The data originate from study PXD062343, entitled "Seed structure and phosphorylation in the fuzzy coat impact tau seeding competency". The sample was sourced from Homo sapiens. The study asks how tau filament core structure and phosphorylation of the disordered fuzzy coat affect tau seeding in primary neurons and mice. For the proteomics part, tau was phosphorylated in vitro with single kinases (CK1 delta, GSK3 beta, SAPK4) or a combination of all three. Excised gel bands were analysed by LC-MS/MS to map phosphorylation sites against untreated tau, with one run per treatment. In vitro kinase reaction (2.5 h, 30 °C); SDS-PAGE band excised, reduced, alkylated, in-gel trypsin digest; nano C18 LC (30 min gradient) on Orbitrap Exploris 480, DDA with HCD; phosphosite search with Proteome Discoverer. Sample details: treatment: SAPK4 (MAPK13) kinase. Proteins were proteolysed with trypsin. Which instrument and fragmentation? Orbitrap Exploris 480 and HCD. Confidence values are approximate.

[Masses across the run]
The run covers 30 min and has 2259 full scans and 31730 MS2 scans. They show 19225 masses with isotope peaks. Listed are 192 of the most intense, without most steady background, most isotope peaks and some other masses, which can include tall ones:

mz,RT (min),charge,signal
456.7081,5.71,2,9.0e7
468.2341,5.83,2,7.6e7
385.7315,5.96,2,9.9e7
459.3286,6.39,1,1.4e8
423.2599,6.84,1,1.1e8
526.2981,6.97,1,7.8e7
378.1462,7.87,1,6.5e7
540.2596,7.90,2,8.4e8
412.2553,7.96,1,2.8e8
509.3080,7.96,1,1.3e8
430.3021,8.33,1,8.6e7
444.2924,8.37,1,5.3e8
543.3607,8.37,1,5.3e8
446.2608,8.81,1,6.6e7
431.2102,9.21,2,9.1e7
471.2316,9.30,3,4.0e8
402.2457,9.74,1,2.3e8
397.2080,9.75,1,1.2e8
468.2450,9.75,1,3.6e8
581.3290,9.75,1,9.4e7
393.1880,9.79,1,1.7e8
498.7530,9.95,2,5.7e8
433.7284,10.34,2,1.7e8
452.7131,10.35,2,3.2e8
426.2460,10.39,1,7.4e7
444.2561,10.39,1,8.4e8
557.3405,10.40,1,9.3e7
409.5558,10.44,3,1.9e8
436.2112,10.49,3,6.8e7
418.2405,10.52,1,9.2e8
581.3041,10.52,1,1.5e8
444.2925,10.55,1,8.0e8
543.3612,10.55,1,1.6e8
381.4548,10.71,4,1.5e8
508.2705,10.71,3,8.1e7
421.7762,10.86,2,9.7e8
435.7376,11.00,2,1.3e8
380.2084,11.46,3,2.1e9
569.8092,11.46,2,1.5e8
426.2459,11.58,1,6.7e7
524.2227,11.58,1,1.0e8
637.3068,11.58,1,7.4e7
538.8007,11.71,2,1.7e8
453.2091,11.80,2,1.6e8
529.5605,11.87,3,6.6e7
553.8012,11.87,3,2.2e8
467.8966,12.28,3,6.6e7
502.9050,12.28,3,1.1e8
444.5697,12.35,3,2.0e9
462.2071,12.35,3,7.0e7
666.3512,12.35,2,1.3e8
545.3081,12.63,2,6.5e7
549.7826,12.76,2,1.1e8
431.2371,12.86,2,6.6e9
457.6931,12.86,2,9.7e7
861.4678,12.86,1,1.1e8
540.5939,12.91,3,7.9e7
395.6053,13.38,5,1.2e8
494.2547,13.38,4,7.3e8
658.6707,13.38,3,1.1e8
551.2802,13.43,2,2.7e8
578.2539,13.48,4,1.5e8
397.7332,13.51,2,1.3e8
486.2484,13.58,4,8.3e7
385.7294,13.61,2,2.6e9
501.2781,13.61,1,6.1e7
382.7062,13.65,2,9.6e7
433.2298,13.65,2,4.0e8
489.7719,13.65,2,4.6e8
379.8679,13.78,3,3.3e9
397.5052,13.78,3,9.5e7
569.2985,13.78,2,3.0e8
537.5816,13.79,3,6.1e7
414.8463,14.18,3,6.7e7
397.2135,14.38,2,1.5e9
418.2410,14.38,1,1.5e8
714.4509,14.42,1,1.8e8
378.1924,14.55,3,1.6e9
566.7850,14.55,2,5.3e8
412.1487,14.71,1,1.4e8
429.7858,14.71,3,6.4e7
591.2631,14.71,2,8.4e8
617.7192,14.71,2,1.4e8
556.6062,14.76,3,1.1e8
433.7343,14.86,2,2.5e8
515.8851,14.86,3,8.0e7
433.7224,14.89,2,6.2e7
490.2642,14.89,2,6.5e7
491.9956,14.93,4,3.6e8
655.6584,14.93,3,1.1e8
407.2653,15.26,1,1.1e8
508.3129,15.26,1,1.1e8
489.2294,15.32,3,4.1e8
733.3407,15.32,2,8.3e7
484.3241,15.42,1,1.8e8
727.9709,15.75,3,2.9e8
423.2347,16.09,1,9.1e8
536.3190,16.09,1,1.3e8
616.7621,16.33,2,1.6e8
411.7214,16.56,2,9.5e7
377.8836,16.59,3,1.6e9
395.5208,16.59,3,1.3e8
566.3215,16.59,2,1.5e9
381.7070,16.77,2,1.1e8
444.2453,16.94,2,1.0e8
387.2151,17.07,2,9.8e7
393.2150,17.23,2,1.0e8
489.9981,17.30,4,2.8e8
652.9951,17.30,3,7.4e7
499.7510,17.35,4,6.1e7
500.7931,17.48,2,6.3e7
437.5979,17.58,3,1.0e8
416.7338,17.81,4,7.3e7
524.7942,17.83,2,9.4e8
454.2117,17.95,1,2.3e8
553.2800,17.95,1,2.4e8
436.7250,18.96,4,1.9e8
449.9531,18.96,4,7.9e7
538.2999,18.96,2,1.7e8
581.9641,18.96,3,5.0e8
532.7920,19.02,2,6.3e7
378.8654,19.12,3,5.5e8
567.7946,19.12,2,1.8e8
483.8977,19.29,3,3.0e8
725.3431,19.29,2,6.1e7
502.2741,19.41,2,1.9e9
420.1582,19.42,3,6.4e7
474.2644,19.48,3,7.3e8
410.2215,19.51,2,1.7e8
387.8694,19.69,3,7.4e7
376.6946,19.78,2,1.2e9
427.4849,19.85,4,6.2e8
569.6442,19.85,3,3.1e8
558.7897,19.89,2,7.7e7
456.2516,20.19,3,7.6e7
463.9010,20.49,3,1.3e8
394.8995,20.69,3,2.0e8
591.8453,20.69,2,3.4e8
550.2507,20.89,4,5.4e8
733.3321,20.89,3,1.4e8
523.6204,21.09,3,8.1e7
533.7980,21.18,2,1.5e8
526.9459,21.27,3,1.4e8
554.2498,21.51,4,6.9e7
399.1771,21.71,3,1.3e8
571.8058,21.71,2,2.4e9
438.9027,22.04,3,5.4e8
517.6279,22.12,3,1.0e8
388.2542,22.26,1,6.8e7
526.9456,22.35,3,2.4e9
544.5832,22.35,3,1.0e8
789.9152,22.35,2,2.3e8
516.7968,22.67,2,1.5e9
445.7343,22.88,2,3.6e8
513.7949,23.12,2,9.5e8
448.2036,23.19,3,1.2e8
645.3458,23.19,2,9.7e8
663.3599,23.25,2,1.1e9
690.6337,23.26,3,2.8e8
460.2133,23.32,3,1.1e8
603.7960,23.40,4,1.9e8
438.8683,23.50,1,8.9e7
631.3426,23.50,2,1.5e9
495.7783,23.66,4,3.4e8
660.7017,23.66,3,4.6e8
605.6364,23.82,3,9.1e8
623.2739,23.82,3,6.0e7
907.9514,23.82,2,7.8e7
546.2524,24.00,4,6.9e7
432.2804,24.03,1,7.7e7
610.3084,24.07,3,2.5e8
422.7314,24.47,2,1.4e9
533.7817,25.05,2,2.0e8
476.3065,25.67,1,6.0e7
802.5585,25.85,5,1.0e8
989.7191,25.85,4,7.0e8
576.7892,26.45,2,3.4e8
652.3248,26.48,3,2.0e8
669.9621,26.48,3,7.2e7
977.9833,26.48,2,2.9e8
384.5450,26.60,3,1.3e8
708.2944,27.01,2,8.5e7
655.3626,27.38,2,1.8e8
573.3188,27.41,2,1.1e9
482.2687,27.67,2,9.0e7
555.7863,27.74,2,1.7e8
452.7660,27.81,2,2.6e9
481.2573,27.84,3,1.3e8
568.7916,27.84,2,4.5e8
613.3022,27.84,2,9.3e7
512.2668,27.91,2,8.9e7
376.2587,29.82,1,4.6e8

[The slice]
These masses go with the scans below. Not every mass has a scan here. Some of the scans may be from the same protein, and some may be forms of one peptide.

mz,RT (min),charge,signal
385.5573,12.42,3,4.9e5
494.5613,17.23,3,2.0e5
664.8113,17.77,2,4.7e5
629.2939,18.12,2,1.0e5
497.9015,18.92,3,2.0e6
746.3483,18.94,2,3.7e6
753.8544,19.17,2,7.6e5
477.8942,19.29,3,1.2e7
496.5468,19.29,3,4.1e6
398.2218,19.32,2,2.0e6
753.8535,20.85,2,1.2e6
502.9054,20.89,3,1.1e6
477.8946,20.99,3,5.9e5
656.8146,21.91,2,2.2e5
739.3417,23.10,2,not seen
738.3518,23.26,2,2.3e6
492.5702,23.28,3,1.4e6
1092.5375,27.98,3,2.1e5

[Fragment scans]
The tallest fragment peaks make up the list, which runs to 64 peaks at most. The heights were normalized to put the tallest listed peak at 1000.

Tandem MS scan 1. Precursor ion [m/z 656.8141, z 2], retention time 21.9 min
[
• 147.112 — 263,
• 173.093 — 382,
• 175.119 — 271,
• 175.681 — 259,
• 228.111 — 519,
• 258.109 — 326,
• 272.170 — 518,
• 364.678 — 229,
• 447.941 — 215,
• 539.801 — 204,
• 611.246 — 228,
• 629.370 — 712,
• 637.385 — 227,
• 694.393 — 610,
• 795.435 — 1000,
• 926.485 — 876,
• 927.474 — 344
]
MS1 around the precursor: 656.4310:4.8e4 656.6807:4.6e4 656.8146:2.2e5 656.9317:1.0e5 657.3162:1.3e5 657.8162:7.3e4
Marked peaks:
175.119	y1
258.109	b3
694.393	y6
795.435	y7
926.485	y8
Peptide matches:
1. ADAEMTGYVVTR, 90%
Source protein: Mitogen-activated protein kinase 13 (MAPK13, O15264)

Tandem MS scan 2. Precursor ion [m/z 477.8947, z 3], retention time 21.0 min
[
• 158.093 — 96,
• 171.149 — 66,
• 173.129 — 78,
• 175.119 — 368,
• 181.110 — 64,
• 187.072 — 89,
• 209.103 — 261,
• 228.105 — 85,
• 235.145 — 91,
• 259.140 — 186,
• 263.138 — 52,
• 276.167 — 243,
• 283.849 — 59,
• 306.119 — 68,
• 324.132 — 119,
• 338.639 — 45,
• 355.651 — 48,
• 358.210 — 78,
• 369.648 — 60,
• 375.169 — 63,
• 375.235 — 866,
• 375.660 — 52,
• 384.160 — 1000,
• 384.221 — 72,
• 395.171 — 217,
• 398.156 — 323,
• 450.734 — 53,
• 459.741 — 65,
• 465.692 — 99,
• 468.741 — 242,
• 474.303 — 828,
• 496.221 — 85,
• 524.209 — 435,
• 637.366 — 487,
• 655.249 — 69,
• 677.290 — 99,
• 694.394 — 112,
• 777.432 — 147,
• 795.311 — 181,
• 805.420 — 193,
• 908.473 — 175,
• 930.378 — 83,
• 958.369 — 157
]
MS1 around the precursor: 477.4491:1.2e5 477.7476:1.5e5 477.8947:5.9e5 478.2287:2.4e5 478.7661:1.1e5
Marked peaks:
158.093	y1-NH3
175.119	y1
181.110	a2
187.072	int. AD
209.103	b2
235.145	int. YV-CO
259.140	y2-NH3
263.138	int. YV
276.167	y2
306.119	b3-H2O
324.132	b3
358.210	y3-NH3
369.648	b7^2
375.235	y3
395.171	b4
398.156	b8^2
474.303	y4
524.209	b5
637.366	y5
655.249	b6
694.394	y6
777.432	y7
795.311	b8
908.473	y8
930.378	a9
958.369	b9
Peptide matches:
1. HADAEMT[Dehydrated]GYVVTR, 90%
Source protein: Mitogen-activated protein kinase 13 (MAPK13, O15264)

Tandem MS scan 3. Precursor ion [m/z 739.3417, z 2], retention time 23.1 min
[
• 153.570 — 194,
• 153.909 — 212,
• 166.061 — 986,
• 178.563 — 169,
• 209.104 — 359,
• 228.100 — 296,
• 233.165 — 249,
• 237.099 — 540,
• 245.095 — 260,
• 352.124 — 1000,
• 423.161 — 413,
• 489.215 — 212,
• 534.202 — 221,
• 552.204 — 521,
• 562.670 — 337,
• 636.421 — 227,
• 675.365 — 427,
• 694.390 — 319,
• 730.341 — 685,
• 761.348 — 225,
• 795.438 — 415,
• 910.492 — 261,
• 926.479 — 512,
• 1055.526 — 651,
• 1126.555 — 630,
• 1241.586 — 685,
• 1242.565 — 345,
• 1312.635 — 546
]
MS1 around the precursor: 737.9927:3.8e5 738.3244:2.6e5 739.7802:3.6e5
Compared with scan 1, the neutral mass is about 165.06 Da heavier. The peaks in common include that scan's y6, y7 and y8. Shifted by that mass: scan 1's b3 to 423.161 (b4 here).
Marked peaks:
166.061	b1
209.104	a2
237.099	b2
352.124	b3
423.161	b4
534.202	b5-H2O
552.204	b5
694.390	y6
730.341	p-H2O^2
795.438	y7
926.479	y8
1055.526	y9
1126.555	y10
1241.586	y11
1312.635	y12
Peptide matches:
1. [Formyl]-HADAEMTGYVVTR, 90%
Source protein: Mitogen-activated protein kinase 13 (MAPK13, O15264)

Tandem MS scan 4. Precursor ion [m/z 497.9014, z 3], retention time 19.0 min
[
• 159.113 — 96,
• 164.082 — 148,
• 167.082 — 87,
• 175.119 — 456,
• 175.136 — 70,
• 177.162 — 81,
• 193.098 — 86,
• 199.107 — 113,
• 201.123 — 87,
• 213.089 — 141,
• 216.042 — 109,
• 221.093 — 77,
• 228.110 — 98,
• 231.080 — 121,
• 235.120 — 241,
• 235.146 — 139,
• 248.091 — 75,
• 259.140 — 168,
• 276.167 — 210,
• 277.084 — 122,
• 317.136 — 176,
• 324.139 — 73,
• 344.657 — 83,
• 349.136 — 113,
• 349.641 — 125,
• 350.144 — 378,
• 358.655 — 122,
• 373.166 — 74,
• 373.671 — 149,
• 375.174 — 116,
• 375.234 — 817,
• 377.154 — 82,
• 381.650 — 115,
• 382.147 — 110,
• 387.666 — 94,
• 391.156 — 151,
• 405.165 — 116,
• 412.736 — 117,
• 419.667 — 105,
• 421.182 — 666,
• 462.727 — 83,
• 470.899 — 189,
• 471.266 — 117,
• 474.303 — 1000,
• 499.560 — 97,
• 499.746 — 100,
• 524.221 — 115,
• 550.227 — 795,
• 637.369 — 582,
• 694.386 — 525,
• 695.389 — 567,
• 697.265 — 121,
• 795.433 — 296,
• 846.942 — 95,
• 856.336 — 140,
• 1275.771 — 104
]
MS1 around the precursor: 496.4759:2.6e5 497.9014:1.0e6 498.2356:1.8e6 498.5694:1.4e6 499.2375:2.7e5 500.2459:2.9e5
Compared with scan 2, this peptide measures about 60.02 Da heavier. Shared peaks include scan 2's y1, y2, y3, y4, y5 and y6.
Marked peaks:
164.082	b1
175.119	y1
193.098	int. GY-CO
201.123	int. VT
221.093	int. GY
235.120	b2
259.140	y2-NH3
276.167	y2
277.084	int. EM[Oxidation]
349.136	b6^2
350.144	b3
375.234	y3
421.182	b4
462.727	y8-H2O^2
474.303	y4
550.227	b5
637.369	y5
694.386	y6
697.265	b6
795.433	y7
Peptide matches:
1. [Delta:H(2)C(2)]-HADAEM[Oxidation]TGYVVTR, 90%
Source protein: Mitogen-activated protein kinase 13 (MAPK13, O15264)

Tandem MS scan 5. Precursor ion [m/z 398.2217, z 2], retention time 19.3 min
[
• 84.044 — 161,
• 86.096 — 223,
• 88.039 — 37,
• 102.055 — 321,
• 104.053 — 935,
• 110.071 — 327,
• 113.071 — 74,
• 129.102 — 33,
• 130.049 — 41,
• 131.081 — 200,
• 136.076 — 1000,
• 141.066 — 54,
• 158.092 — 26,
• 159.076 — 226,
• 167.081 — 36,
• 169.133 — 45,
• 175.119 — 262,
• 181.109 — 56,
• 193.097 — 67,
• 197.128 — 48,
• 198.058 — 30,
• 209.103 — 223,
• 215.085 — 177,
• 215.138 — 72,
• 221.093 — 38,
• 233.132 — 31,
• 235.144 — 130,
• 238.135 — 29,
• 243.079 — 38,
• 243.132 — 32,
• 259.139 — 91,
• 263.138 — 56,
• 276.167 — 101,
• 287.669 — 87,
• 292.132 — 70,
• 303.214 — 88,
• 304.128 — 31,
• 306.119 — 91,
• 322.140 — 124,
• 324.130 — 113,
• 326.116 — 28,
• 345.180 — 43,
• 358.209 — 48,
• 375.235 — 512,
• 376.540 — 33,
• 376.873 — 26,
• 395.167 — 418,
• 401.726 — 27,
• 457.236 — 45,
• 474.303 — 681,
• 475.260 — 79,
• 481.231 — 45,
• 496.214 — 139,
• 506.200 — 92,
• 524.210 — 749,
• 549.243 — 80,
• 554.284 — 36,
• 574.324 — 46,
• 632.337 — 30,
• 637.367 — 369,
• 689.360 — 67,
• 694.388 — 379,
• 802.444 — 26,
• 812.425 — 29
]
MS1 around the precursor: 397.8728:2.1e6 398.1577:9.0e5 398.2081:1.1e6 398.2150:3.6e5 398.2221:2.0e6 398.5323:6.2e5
Compared with scan 2, this peptide measures about 636.23 Da lighter. Recurring here: scan 2's y1, y2, y3, y4, y5 and y6. Shifted by that mass: scan 2's b8 to 159.076 (b2 here), b9 to 322.140 (b3 here).
Marked peaks:
131.081	a2
136.076	Y immonium
141.066	b2-H2O
158.092	y1-NH3
159.076	b2
175.119	y1
193.097	int. GY-CO
221.093	int. GY
235.144	int. YV-CO
259.139	y2-NH3
263.138	int. YV
276.167	y2
304.128	b3-H2O
322.140	b3
358.209	y3-NH3
375.235	y3
474.303	y4
637.367	y5
694.388	y6
Peptide matches:
1. TGYVVTR, 99%
Source protein: Mitogen-activated protein kinase 13 (MAPK13, O15264) (or a close relative)

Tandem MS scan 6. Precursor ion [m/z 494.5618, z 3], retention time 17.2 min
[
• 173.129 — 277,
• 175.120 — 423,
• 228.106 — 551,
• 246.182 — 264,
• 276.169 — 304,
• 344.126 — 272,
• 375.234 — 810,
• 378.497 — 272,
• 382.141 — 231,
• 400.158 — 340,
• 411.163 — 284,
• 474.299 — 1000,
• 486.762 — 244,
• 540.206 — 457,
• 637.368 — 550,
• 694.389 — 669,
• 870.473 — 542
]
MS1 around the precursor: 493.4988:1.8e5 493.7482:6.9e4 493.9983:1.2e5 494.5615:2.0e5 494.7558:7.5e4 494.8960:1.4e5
Relative to scan 4, the neutral mass is about 10.02 Da lighter. Shared peaks include scan 4's y1, y2, y3, y4, y5 and y6. Shifted by that mass, divided by the ion's charge: scan 4's b4 to 411.163, b5 to 540.206, b6^2 to 344.126.
Marked peaks:
175.120	y1
276.169	y2
344.126	b6^2
375.234	y3
411.163	b4
474.299	y4
540.206	b5
637.368	y5
694.389	y6
Peptide matches:
1. H[Oxidation]ADAEM[Oxidation]TGYVVTR, 70%
Source protein: Mitogen-activated protein kinase 13 (MAPK13, O15264), if the peptide is right

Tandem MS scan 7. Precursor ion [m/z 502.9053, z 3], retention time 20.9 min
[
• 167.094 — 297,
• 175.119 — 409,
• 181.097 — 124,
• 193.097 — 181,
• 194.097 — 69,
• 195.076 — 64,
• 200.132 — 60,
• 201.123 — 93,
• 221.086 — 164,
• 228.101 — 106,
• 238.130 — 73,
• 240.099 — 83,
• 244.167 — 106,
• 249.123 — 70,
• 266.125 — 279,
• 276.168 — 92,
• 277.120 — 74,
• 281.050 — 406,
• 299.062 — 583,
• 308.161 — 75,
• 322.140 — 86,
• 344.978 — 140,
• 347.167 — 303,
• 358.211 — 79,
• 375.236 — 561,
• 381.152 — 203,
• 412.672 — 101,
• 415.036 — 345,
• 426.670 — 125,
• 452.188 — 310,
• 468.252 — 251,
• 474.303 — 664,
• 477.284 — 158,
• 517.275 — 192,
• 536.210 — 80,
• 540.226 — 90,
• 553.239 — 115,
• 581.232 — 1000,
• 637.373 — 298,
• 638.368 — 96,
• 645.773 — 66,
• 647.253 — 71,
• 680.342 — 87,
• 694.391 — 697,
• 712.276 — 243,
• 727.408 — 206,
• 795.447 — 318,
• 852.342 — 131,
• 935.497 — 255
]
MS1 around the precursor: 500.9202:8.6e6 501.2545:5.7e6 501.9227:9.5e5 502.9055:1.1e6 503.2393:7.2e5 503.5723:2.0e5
Against scan 3, the neutral mass is about 29.03 Da heavier. The peaks in common include scan 3's y6 and y7. Moved by the same mass: that scan's b2 to 266.125, b3 to 381.152, b4 to 452.188, b5 to 581.232.
Marked peaks:
167.094	a1
175.119	y1
201.123	int. VT
238.130	a2
266.125	b2
276.168	y2
322.140	int. TGY
358.211	y3-NH3
375.236	y3
381.152	b3
426.670	b8-H2O^2
452.188	b4
474.303	y4
553.239	a5
581.232	b5
637.373	y5
694.391	y6
712.276	b6
795.447	y7
852.342	b8-H2O
Peptide matches:
1. H[Carbamidomethyl]ADAEMTGYVVTR, 50%
2. [Carbamidomethyl]-HADAEMTGYVVTR, 20%
Positional isomers that this scan does not fully resolve.
Source protein: Mitogen-activated protein kinase 13 (MAPK13, O15264), if the peptide is right

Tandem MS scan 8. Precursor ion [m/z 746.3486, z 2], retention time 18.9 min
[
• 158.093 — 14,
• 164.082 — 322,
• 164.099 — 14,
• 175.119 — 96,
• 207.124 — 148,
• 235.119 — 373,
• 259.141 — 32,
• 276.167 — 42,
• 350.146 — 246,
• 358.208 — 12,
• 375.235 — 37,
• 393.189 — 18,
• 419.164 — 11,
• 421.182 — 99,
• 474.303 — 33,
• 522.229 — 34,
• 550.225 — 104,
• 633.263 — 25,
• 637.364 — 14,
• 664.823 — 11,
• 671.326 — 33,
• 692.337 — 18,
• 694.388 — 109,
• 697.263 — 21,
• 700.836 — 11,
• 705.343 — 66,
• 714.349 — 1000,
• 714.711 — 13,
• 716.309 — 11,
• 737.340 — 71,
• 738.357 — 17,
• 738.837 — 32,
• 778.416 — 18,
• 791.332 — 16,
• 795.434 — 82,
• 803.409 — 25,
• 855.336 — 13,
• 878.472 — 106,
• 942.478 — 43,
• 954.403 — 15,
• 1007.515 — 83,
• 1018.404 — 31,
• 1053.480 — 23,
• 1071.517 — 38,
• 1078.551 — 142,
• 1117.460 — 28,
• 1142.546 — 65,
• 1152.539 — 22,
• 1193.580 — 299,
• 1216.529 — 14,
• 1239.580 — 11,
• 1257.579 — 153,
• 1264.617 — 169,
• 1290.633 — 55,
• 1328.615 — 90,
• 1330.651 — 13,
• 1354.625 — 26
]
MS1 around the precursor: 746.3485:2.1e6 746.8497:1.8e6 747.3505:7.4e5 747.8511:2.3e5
The same neutral mass as scan 4, at another charge and at about the same time. Shared peaks include scan 4's b6, y1, y2, y3, y4, y5, y6 and y7.
Marked peaks:
158.093	y1-NH3
164.082	b1
175.119	y1
207.124	a2
235.119	b2
259.141	y2-NH3
276.167	y2
350.146	b3
358.208	y3-NH3
375.235	y3
393.189	a4
419.164	b8-H2O^2
421.182	b4
474.303	y4
522.229	a5
550.225	b5
633.263	b6-CH4SO
637.364	y5
694.388	y6
697.263	b6
714.349	p-CH4SO^2
737.340	p-H2O^2
778.416	y7-NH3
791.332	b8-CH4SO
795.434	y7
855.336	b8
878.472	y8-CH4SO
942.478	y8
1007.515	y9-CH4SO
1071.517	y9
1078.551	y10-CH4SO
1117.460	b10
1142.546	y10
1193.580	y11-CH4SO
1216.529	b11
1257.579	y11
1264.617	y12-CH4SO
1328.615	y12
Peptide matches:
1. [Delta:H(2)C(2)]-HADAEM[Oxidation]TGYVVTR, 80%
Source protein: Mitogen-activated protein kinase 13 (MAPK13, O15264), if the peptide is right

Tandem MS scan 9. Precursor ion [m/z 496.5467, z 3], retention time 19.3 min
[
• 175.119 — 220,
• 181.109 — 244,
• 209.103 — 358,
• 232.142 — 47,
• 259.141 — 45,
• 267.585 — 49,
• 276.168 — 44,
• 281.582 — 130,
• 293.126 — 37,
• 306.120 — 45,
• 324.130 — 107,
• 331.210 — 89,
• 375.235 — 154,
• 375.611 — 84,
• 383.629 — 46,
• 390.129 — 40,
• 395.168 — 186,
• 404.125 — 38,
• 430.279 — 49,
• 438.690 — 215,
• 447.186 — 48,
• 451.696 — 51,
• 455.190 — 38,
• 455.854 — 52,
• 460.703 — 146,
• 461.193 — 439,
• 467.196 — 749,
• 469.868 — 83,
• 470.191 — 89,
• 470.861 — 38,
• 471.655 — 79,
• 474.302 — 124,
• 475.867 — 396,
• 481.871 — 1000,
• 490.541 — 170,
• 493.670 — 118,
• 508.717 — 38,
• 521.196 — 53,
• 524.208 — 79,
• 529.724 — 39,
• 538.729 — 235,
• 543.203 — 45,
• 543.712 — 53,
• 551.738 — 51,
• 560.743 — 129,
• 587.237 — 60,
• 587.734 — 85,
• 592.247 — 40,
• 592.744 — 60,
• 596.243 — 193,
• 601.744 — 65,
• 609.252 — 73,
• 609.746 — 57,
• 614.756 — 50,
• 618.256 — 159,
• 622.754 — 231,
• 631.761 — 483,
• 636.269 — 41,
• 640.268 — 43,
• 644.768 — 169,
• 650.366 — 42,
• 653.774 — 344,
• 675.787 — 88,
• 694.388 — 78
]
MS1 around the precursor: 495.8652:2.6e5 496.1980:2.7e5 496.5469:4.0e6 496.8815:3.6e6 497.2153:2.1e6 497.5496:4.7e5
Relative to scan 2, the neutral mass is about 55.96 Da heavier. Shared peaks include scan 2's b2, b3, b4, y1, y2, y3, y4 and y6.
Marked peaks:
175.119	y1
181.109	a2
209.103	b2
259.141	y2-NH3
276.168	y2
281.582	b5^2
306.120	b3-H2O
324.130	b3
375.235	y3
395.168	b4
474.302	y4
490.541	p-H2O^3
631.761	y11-NH3^2
640.268	y11^2
675.787	y12^2
694.388	y6
Peptide matches:
1. HADAEMTGYVVTR with a calcium ion in place of two protons (+37.947 Da); the site is not settled, 90%
Source protein: Mitogen-activated protein kinase 13 (MAPK13, O15264)

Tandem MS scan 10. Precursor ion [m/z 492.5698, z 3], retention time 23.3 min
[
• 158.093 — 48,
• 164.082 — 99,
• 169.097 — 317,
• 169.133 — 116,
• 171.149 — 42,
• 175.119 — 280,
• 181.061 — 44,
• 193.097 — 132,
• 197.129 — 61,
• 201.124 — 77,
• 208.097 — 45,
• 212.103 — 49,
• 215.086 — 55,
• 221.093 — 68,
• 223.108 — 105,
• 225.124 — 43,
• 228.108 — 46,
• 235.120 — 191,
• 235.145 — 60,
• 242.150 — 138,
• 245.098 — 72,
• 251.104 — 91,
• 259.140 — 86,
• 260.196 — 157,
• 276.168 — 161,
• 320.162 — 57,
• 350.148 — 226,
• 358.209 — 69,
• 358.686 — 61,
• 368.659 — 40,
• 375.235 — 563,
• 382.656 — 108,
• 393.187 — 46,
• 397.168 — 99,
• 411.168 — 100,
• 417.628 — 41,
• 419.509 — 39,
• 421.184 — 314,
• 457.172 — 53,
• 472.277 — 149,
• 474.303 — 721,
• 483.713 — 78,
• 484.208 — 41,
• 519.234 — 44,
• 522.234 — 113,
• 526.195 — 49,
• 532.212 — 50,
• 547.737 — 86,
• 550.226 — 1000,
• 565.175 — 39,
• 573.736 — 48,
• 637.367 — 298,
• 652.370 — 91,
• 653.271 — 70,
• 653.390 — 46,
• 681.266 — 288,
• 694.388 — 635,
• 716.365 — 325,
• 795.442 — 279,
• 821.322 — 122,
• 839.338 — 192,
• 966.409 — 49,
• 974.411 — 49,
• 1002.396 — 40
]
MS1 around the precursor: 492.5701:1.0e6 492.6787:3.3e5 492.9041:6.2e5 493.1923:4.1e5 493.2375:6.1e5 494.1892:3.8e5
Relative to scan 4, the neutral mass is about 15.99 Da lighter. The peaks in common include that scan's b5, y1, y2, y3, y4, y5, y6 and y7. Moved by the same mass: that scan's b6 to 681.266.
Marked peaks:
158.093	y1-NH3
164.082	b1
175.119	y1
193.097	int. GY-CO
201.124	int. VT
221.093	int. GY
235.120	b2
259.140	y2-NH3
276.168	y2
320.162	int. GYV
350.148	b3
358.209	y3-NH3
375.235	y3
382.656	b7-H2O^2
393.187	a4
411.168	b8-H2O^2
421.184	b4
474.303	y4
522.234	a5
532.212	b5-H2O
550.226	b5
637.367	y5
653.271	a6
681.266	b6
694.388	y6
795.442	y7
821.322	b8-H2O
839.338	b8
974.411	a9
1002.396	b9
Peptide matches:
1. [Delta:H(2)C(2)]-HADAEMTGYVVTR, 80%
Source protein: Mitogen-activated protein kinase 13 (MAPK13, O15264), if the peptide is right

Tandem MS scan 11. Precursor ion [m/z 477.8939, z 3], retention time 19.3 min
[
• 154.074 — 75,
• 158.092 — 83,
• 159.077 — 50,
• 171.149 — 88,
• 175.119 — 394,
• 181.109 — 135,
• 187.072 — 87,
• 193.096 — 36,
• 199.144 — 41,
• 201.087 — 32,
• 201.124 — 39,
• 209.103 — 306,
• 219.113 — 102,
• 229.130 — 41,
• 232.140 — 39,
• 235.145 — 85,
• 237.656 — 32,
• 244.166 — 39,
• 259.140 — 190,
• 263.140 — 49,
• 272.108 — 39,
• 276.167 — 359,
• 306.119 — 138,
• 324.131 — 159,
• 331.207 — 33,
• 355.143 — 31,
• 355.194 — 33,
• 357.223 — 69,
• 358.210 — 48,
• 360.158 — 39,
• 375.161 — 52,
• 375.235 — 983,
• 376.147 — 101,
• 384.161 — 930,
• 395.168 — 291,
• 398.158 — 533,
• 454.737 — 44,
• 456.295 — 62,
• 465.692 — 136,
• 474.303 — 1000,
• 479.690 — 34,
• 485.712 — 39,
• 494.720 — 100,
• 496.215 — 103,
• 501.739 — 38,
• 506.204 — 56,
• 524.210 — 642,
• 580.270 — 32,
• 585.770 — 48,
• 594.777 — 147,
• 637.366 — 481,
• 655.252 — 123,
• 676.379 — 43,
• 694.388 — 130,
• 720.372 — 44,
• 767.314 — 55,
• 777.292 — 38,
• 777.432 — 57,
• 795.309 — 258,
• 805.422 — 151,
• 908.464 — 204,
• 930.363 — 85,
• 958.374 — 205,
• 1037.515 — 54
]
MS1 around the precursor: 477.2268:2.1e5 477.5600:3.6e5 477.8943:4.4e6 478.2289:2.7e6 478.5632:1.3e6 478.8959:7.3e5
Same precursor as scan 2, but 2 min earlier. Recurring here: that scan's y1, y2, y3, y4, y5, y6, y7 and y8.
Marked peaks:
158.092	y1-NH3
159.077	int. AD-CO
171.149	int. VV-CO
175.119	y1
181.109	a2
187.072	int. AD
199.144	int. VV
201.087	int. AE
201.124	int. VT
209.103	b2
235.145	int. YV-CO
237.656	y4^2
259.140	y2-NH3
263.140	int. YV
272.108	int. MT[Dehydrated]G
276.167	y2
306.119	b3-H2O
324.131	b3
357.223	y3-H2O
358.210	y3-NH3
375.235	y3
395.168	b4
398.158	b8^2
454.737	y8^2
456.295	y4-H2O
474.303	y4
479.690	b9^2
496.215	a5
506.204	b5-H2O
524.210	b5
637.366	y5
655.252	b6
676.379	y6-H2O
694.388	y6
767.314	a8
777.292	b8-H2O
777.432	y7
795.309	b8
908.464	y8
958.374	b9
1037.515	y9
Peptide matches:
1. HADAEMT[Dehydrated]GYVVTR, 90%
Source protein: Mitogen-activated protein kinase 13 (MAPK13, O15264)

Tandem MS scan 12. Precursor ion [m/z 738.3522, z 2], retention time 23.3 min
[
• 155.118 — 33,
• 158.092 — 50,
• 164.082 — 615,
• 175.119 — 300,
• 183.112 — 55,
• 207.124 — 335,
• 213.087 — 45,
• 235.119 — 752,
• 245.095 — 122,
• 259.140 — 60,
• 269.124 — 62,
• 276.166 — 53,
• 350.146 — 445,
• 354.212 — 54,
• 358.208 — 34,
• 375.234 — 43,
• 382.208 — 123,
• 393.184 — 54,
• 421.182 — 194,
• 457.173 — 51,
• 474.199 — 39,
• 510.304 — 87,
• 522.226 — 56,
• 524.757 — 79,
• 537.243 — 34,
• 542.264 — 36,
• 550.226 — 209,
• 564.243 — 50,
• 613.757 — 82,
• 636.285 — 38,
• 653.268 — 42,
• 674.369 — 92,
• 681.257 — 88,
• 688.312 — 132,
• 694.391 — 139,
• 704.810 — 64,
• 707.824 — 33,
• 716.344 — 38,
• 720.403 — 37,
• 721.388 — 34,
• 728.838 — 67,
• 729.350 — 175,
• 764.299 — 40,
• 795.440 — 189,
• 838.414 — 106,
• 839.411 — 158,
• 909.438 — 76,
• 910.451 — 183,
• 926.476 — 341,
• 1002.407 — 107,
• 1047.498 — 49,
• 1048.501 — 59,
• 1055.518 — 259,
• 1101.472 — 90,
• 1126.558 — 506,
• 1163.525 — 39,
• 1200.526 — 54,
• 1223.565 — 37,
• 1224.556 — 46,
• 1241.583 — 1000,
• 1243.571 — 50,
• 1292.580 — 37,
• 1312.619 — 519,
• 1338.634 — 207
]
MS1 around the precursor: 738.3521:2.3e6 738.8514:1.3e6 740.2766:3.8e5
Against scan 4, this peptide measures about 15.99 Da lighter. The peaks in common include that scan's b3, b4, b5, y1, y2, y3, y6 and y7.
Marked peaks:
158.092	y1-NH3
164.082	b1
175.119	y1
207.124	a2
235.119	b2
259.140	y2-NH3
276.166	y2
350.146	b3
358.208	y3-NH3
375.234	y3
421.182	b4
550.226	b5
694.391	y6
729.350	p-H2O^2
764.299	b7-H2O
795.440	y7
926.476	y8
1002.407	b9
1055.518	y9
1101.472	b10
1126.558	y10
1200.526	b11
1223.565	y11-H2O
1224.556	y11-NH3
1241.583	y11
1312.619	y12
Peptide matches:
1. [Delta:H(2)C(2)]-HADAEMTGYVVTR, 80%
Source protein: Mitogen-activated protein kinase 13 (MAPK13, O15264), if the peptide is right

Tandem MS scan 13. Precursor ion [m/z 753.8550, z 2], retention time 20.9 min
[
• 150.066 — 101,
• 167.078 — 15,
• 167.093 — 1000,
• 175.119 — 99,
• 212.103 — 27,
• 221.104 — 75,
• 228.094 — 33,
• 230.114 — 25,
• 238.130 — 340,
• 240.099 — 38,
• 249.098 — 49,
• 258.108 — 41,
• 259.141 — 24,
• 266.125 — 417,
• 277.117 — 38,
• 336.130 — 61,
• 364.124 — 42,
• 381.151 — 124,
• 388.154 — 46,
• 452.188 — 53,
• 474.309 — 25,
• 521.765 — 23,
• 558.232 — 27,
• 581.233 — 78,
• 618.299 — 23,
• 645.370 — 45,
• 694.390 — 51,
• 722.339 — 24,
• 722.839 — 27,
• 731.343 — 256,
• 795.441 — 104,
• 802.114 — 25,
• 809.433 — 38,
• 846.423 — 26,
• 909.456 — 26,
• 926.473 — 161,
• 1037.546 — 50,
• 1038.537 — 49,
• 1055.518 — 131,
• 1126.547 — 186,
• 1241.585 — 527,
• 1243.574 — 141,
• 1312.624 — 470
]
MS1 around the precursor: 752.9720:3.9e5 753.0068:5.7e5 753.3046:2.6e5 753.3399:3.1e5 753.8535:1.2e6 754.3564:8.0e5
Relative to scan 9, this peptide measures about 19.08 Da heavier. Recurring here: that scan's y1, y4 and y6.
Marked peaks:
167.093	a1
175.119	y1
238.130	a2
258.108	int. ADA
259.141	y2-NH3
266.125	b2
381.151	b3
452.188	b4
474.309	y4
581.233	b5
694.390	y6
795.441	y7
909.456	y8-NH3
926.473	y8
1055.518	y9
1126.547	y10
1241.585	y11
1312.624	y12
Peptide matches:
1. H[Carbamidomethyl]ADAEMTGYVVTR, 70%
2. [Carbamidomethyl]-HADAEMTGYVVTR, 15%
Positional isomers that this scan does not fully resolve.
Source protein: Mitogen-activated protein kinase 13 (MAPK13, O15264)

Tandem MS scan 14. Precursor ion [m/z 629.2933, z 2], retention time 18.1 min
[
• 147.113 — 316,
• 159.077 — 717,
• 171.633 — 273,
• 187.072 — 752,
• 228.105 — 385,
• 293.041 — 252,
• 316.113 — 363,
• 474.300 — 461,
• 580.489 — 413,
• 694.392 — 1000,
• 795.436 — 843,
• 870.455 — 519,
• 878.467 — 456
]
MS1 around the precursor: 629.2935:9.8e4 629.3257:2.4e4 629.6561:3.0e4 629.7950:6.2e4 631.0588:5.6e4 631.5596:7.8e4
Against scan 4, the neutral mass is about 234.11 Da lighter. Recurring here: scan 4's y4, y6 and y7. Moved by the same mass: scan 4's b4 to 187.072 (b2 here), b5 to 316.113 (b3 here).
Marked peaks:
159.077	a2
187.072	b2
316.113	b3
474.300	y4
694.392	y6
795.436	y7
878.467	y8-CH4SO
Peptide matches:
1. DAEM[Oxidation]TGYVVTR, 99%
Source protein: Mitogen-activated protein kinase 13 (MAPK13, O15264)

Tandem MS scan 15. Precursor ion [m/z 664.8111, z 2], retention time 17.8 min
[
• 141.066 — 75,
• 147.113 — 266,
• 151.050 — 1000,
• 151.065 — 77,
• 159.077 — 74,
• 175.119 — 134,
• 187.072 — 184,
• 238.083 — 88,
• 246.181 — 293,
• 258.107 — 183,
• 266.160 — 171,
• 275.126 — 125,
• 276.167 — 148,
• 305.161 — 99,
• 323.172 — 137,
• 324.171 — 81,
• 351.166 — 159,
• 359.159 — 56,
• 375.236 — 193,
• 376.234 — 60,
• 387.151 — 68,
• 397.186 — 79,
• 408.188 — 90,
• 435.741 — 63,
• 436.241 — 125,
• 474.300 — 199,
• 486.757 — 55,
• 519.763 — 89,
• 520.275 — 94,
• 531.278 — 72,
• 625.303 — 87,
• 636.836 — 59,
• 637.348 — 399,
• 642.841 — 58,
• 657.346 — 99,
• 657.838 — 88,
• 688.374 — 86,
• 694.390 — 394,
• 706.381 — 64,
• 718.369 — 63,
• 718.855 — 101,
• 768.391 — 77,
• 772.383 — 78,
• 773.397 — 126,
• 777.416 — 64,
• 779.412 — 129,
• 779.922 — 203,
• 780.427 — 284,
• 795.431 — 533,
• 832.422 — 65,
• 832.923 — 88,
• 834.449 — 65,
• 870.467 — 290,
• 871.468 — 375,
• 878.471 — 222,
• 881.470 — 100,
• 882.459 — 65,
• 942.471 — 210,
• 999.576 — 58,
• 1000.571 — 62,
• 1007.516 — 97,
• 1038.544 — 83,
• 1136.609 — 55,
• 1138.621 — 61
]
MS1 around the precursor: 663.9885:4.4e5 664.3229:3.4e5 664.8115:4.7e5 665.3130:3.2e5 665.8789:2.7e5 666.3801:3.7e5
Against scan 1, this peptide measures about 15.99 Da heavier. Shared peaks include that scan's b3, y1, y6 and y7. Shifted by that mass: scan 1's y8 to 942.471.
Marked peaks:
159.077	a2
175.119	y1
187.072	b2
258.107	b3
276.167	y2
359.159	a4
375.236	y3
387.151	b4
474.300	y4
694.390	y6
795.431	y7
878.471	y8-CH4SO
942.471	y8
1007.516	y9-CH4SO
Peptide matches:
1. ADAEM[Oxidation]TGYVVTR, 99%
Source protein: Mitogen-activated protein kinase 13 (MAPK13, O15264)

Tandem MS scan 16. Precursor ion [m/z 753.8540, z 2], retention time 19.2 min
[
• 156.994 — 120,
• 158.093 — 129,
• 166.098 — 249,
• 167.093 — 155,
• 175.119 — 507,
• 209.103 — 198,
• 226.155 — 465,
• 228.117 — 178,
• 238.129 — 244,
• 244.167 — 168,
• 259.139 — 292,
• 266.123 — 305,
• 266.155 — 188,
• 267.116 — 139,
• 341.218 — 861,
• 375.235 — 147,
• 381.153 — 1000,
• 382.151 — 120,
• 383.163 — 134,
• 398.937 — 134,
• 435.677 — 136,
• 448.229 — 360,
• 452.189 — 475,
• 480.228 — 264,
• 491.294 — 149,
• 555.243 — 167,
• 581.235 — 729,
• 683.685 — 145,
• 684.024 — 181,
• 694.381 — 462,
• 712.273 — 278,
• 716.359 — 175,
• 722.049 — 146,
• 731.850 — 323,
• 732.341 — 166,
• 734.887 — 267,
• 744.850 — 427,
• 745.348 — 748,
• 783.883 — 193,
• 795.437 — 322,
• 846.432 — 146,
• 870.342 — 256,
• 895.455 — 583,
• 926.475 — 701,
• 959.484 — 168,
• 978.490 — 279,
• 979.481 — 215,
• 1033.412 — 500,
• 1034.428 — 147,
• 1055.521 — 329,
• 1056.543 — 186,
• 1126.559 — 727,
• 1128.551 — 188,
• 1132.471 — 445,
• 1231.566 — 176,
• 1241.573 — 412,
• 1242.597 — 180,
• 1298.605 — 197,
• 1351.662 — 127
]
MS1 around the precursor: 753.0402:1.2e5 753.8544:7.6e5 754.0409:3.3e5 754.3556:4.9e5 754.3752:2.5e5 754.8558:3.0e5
Against scan 9, the neutral mass is about 19.08 Da heavier. Recurring here: that scan's b2, y1, y3 and y6.
Marked peaks:
158.093	y1-NH3
175.119	y1
209.103	b2
259.139	y2-NH3
375.235	y3
381.153	b3
435.677	b8^2
452.189	b4
581.235	b5
694.381	y6
712.273	b6
744.850	p-H2O^2
745.348	p-NH3^2
795.437	y7
870.342	b8
926.475	y8
1033.412	b9
1055.521	y9
1126.559	y10
1132.471	b10
1298.605	y11
Peptide matches:
1. HAD[Carbamidomethyl]AEMTGYVVTR, 50%
2. [Carbamidomethyl]-HADAEMTGYVVTR, 15%
3. H[Carbamidomethyl]ADAEMTGYVVTR, 10%
Positional isomers that this scan does not fully resolve.
Source protein: Mitogen-activated protein kinase 13 (MAPK13, O15264), if the peptide is right

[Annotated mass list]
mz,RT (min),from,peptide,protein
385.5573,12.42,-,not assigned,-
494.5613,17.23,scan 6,H[Oxidation]ADAEM[Oxidation]TGYVVTR (uncertain),"MAPK13, if the peptide is right"
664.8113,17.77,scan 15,ADAEM[Oxidation]TGYVVTR,MAPK13
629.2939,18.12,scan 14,DAEM[Oxidation]TGYVVTR,MAPK13
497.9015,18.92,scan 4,[Delta:H(2)C(2)]-HADAEM[Oxidation]TGYVVTR,MAPK13
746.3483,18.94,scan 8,[Delta:H(2)C(2)]-HADAEM[Oxidation]TGYVVTR (uncertain),"MAPK13, if the peptide is right"
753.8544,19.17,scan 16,HAD[Carbamidomethyl]AEMTGYVVTR (uncertain),"MAPK13, if the peptide is right"
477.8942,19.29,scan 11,HADAEMT[Dehydrated]GYVVTR,MAPK13
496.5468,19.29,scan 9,HADAEMTGYVVTR + a calcium ion in place of two protons (+37.947 Da) (site open),MAPK13
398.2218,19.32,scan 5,TGYVVTR,MAPK13 (or a close relative)
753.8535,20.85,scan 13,H[Carbamidomethyl]ADAEMTGYVVTR (site uncertain),MAPK13
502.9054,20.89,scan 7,H[Carbamidomethyl]ADAEMTGYVVTR (uncertain),"MAPK13, if the peptide is right"
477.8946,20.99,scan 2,HADAEMT[Dehydrated]GYVVTR,MAPK13
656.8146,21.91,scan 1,ADAEMTGYVVTR,MAPK13
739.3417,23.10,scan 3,[Formyl]-HADAEMTGYVVTR,MAPK13
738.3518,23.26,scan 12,[Delta:H(2)C(2)]-HADAEMTGYVVTR (uncertain),"MAPK13, if the peptide is right"
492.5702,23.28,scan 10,[Delta:H(2)C(2)]-HADAEMTGYVVTR (uncertain),"MAPK13, if the peptide is right"
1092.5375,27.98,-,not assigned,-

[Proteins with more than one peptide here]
- Scans 1, 2, 3, 4, 5, 9, 11, 13, 14 and 15: 4 peptides of Mitogen-activated protein kinase 13 (MAPK13, O15264). These scans cover residues 174-186 of its 365 residues. 1 of the peptides could also come from a close relative. Scans 6, 7, 8, 10, 12 and 16 may belong here too.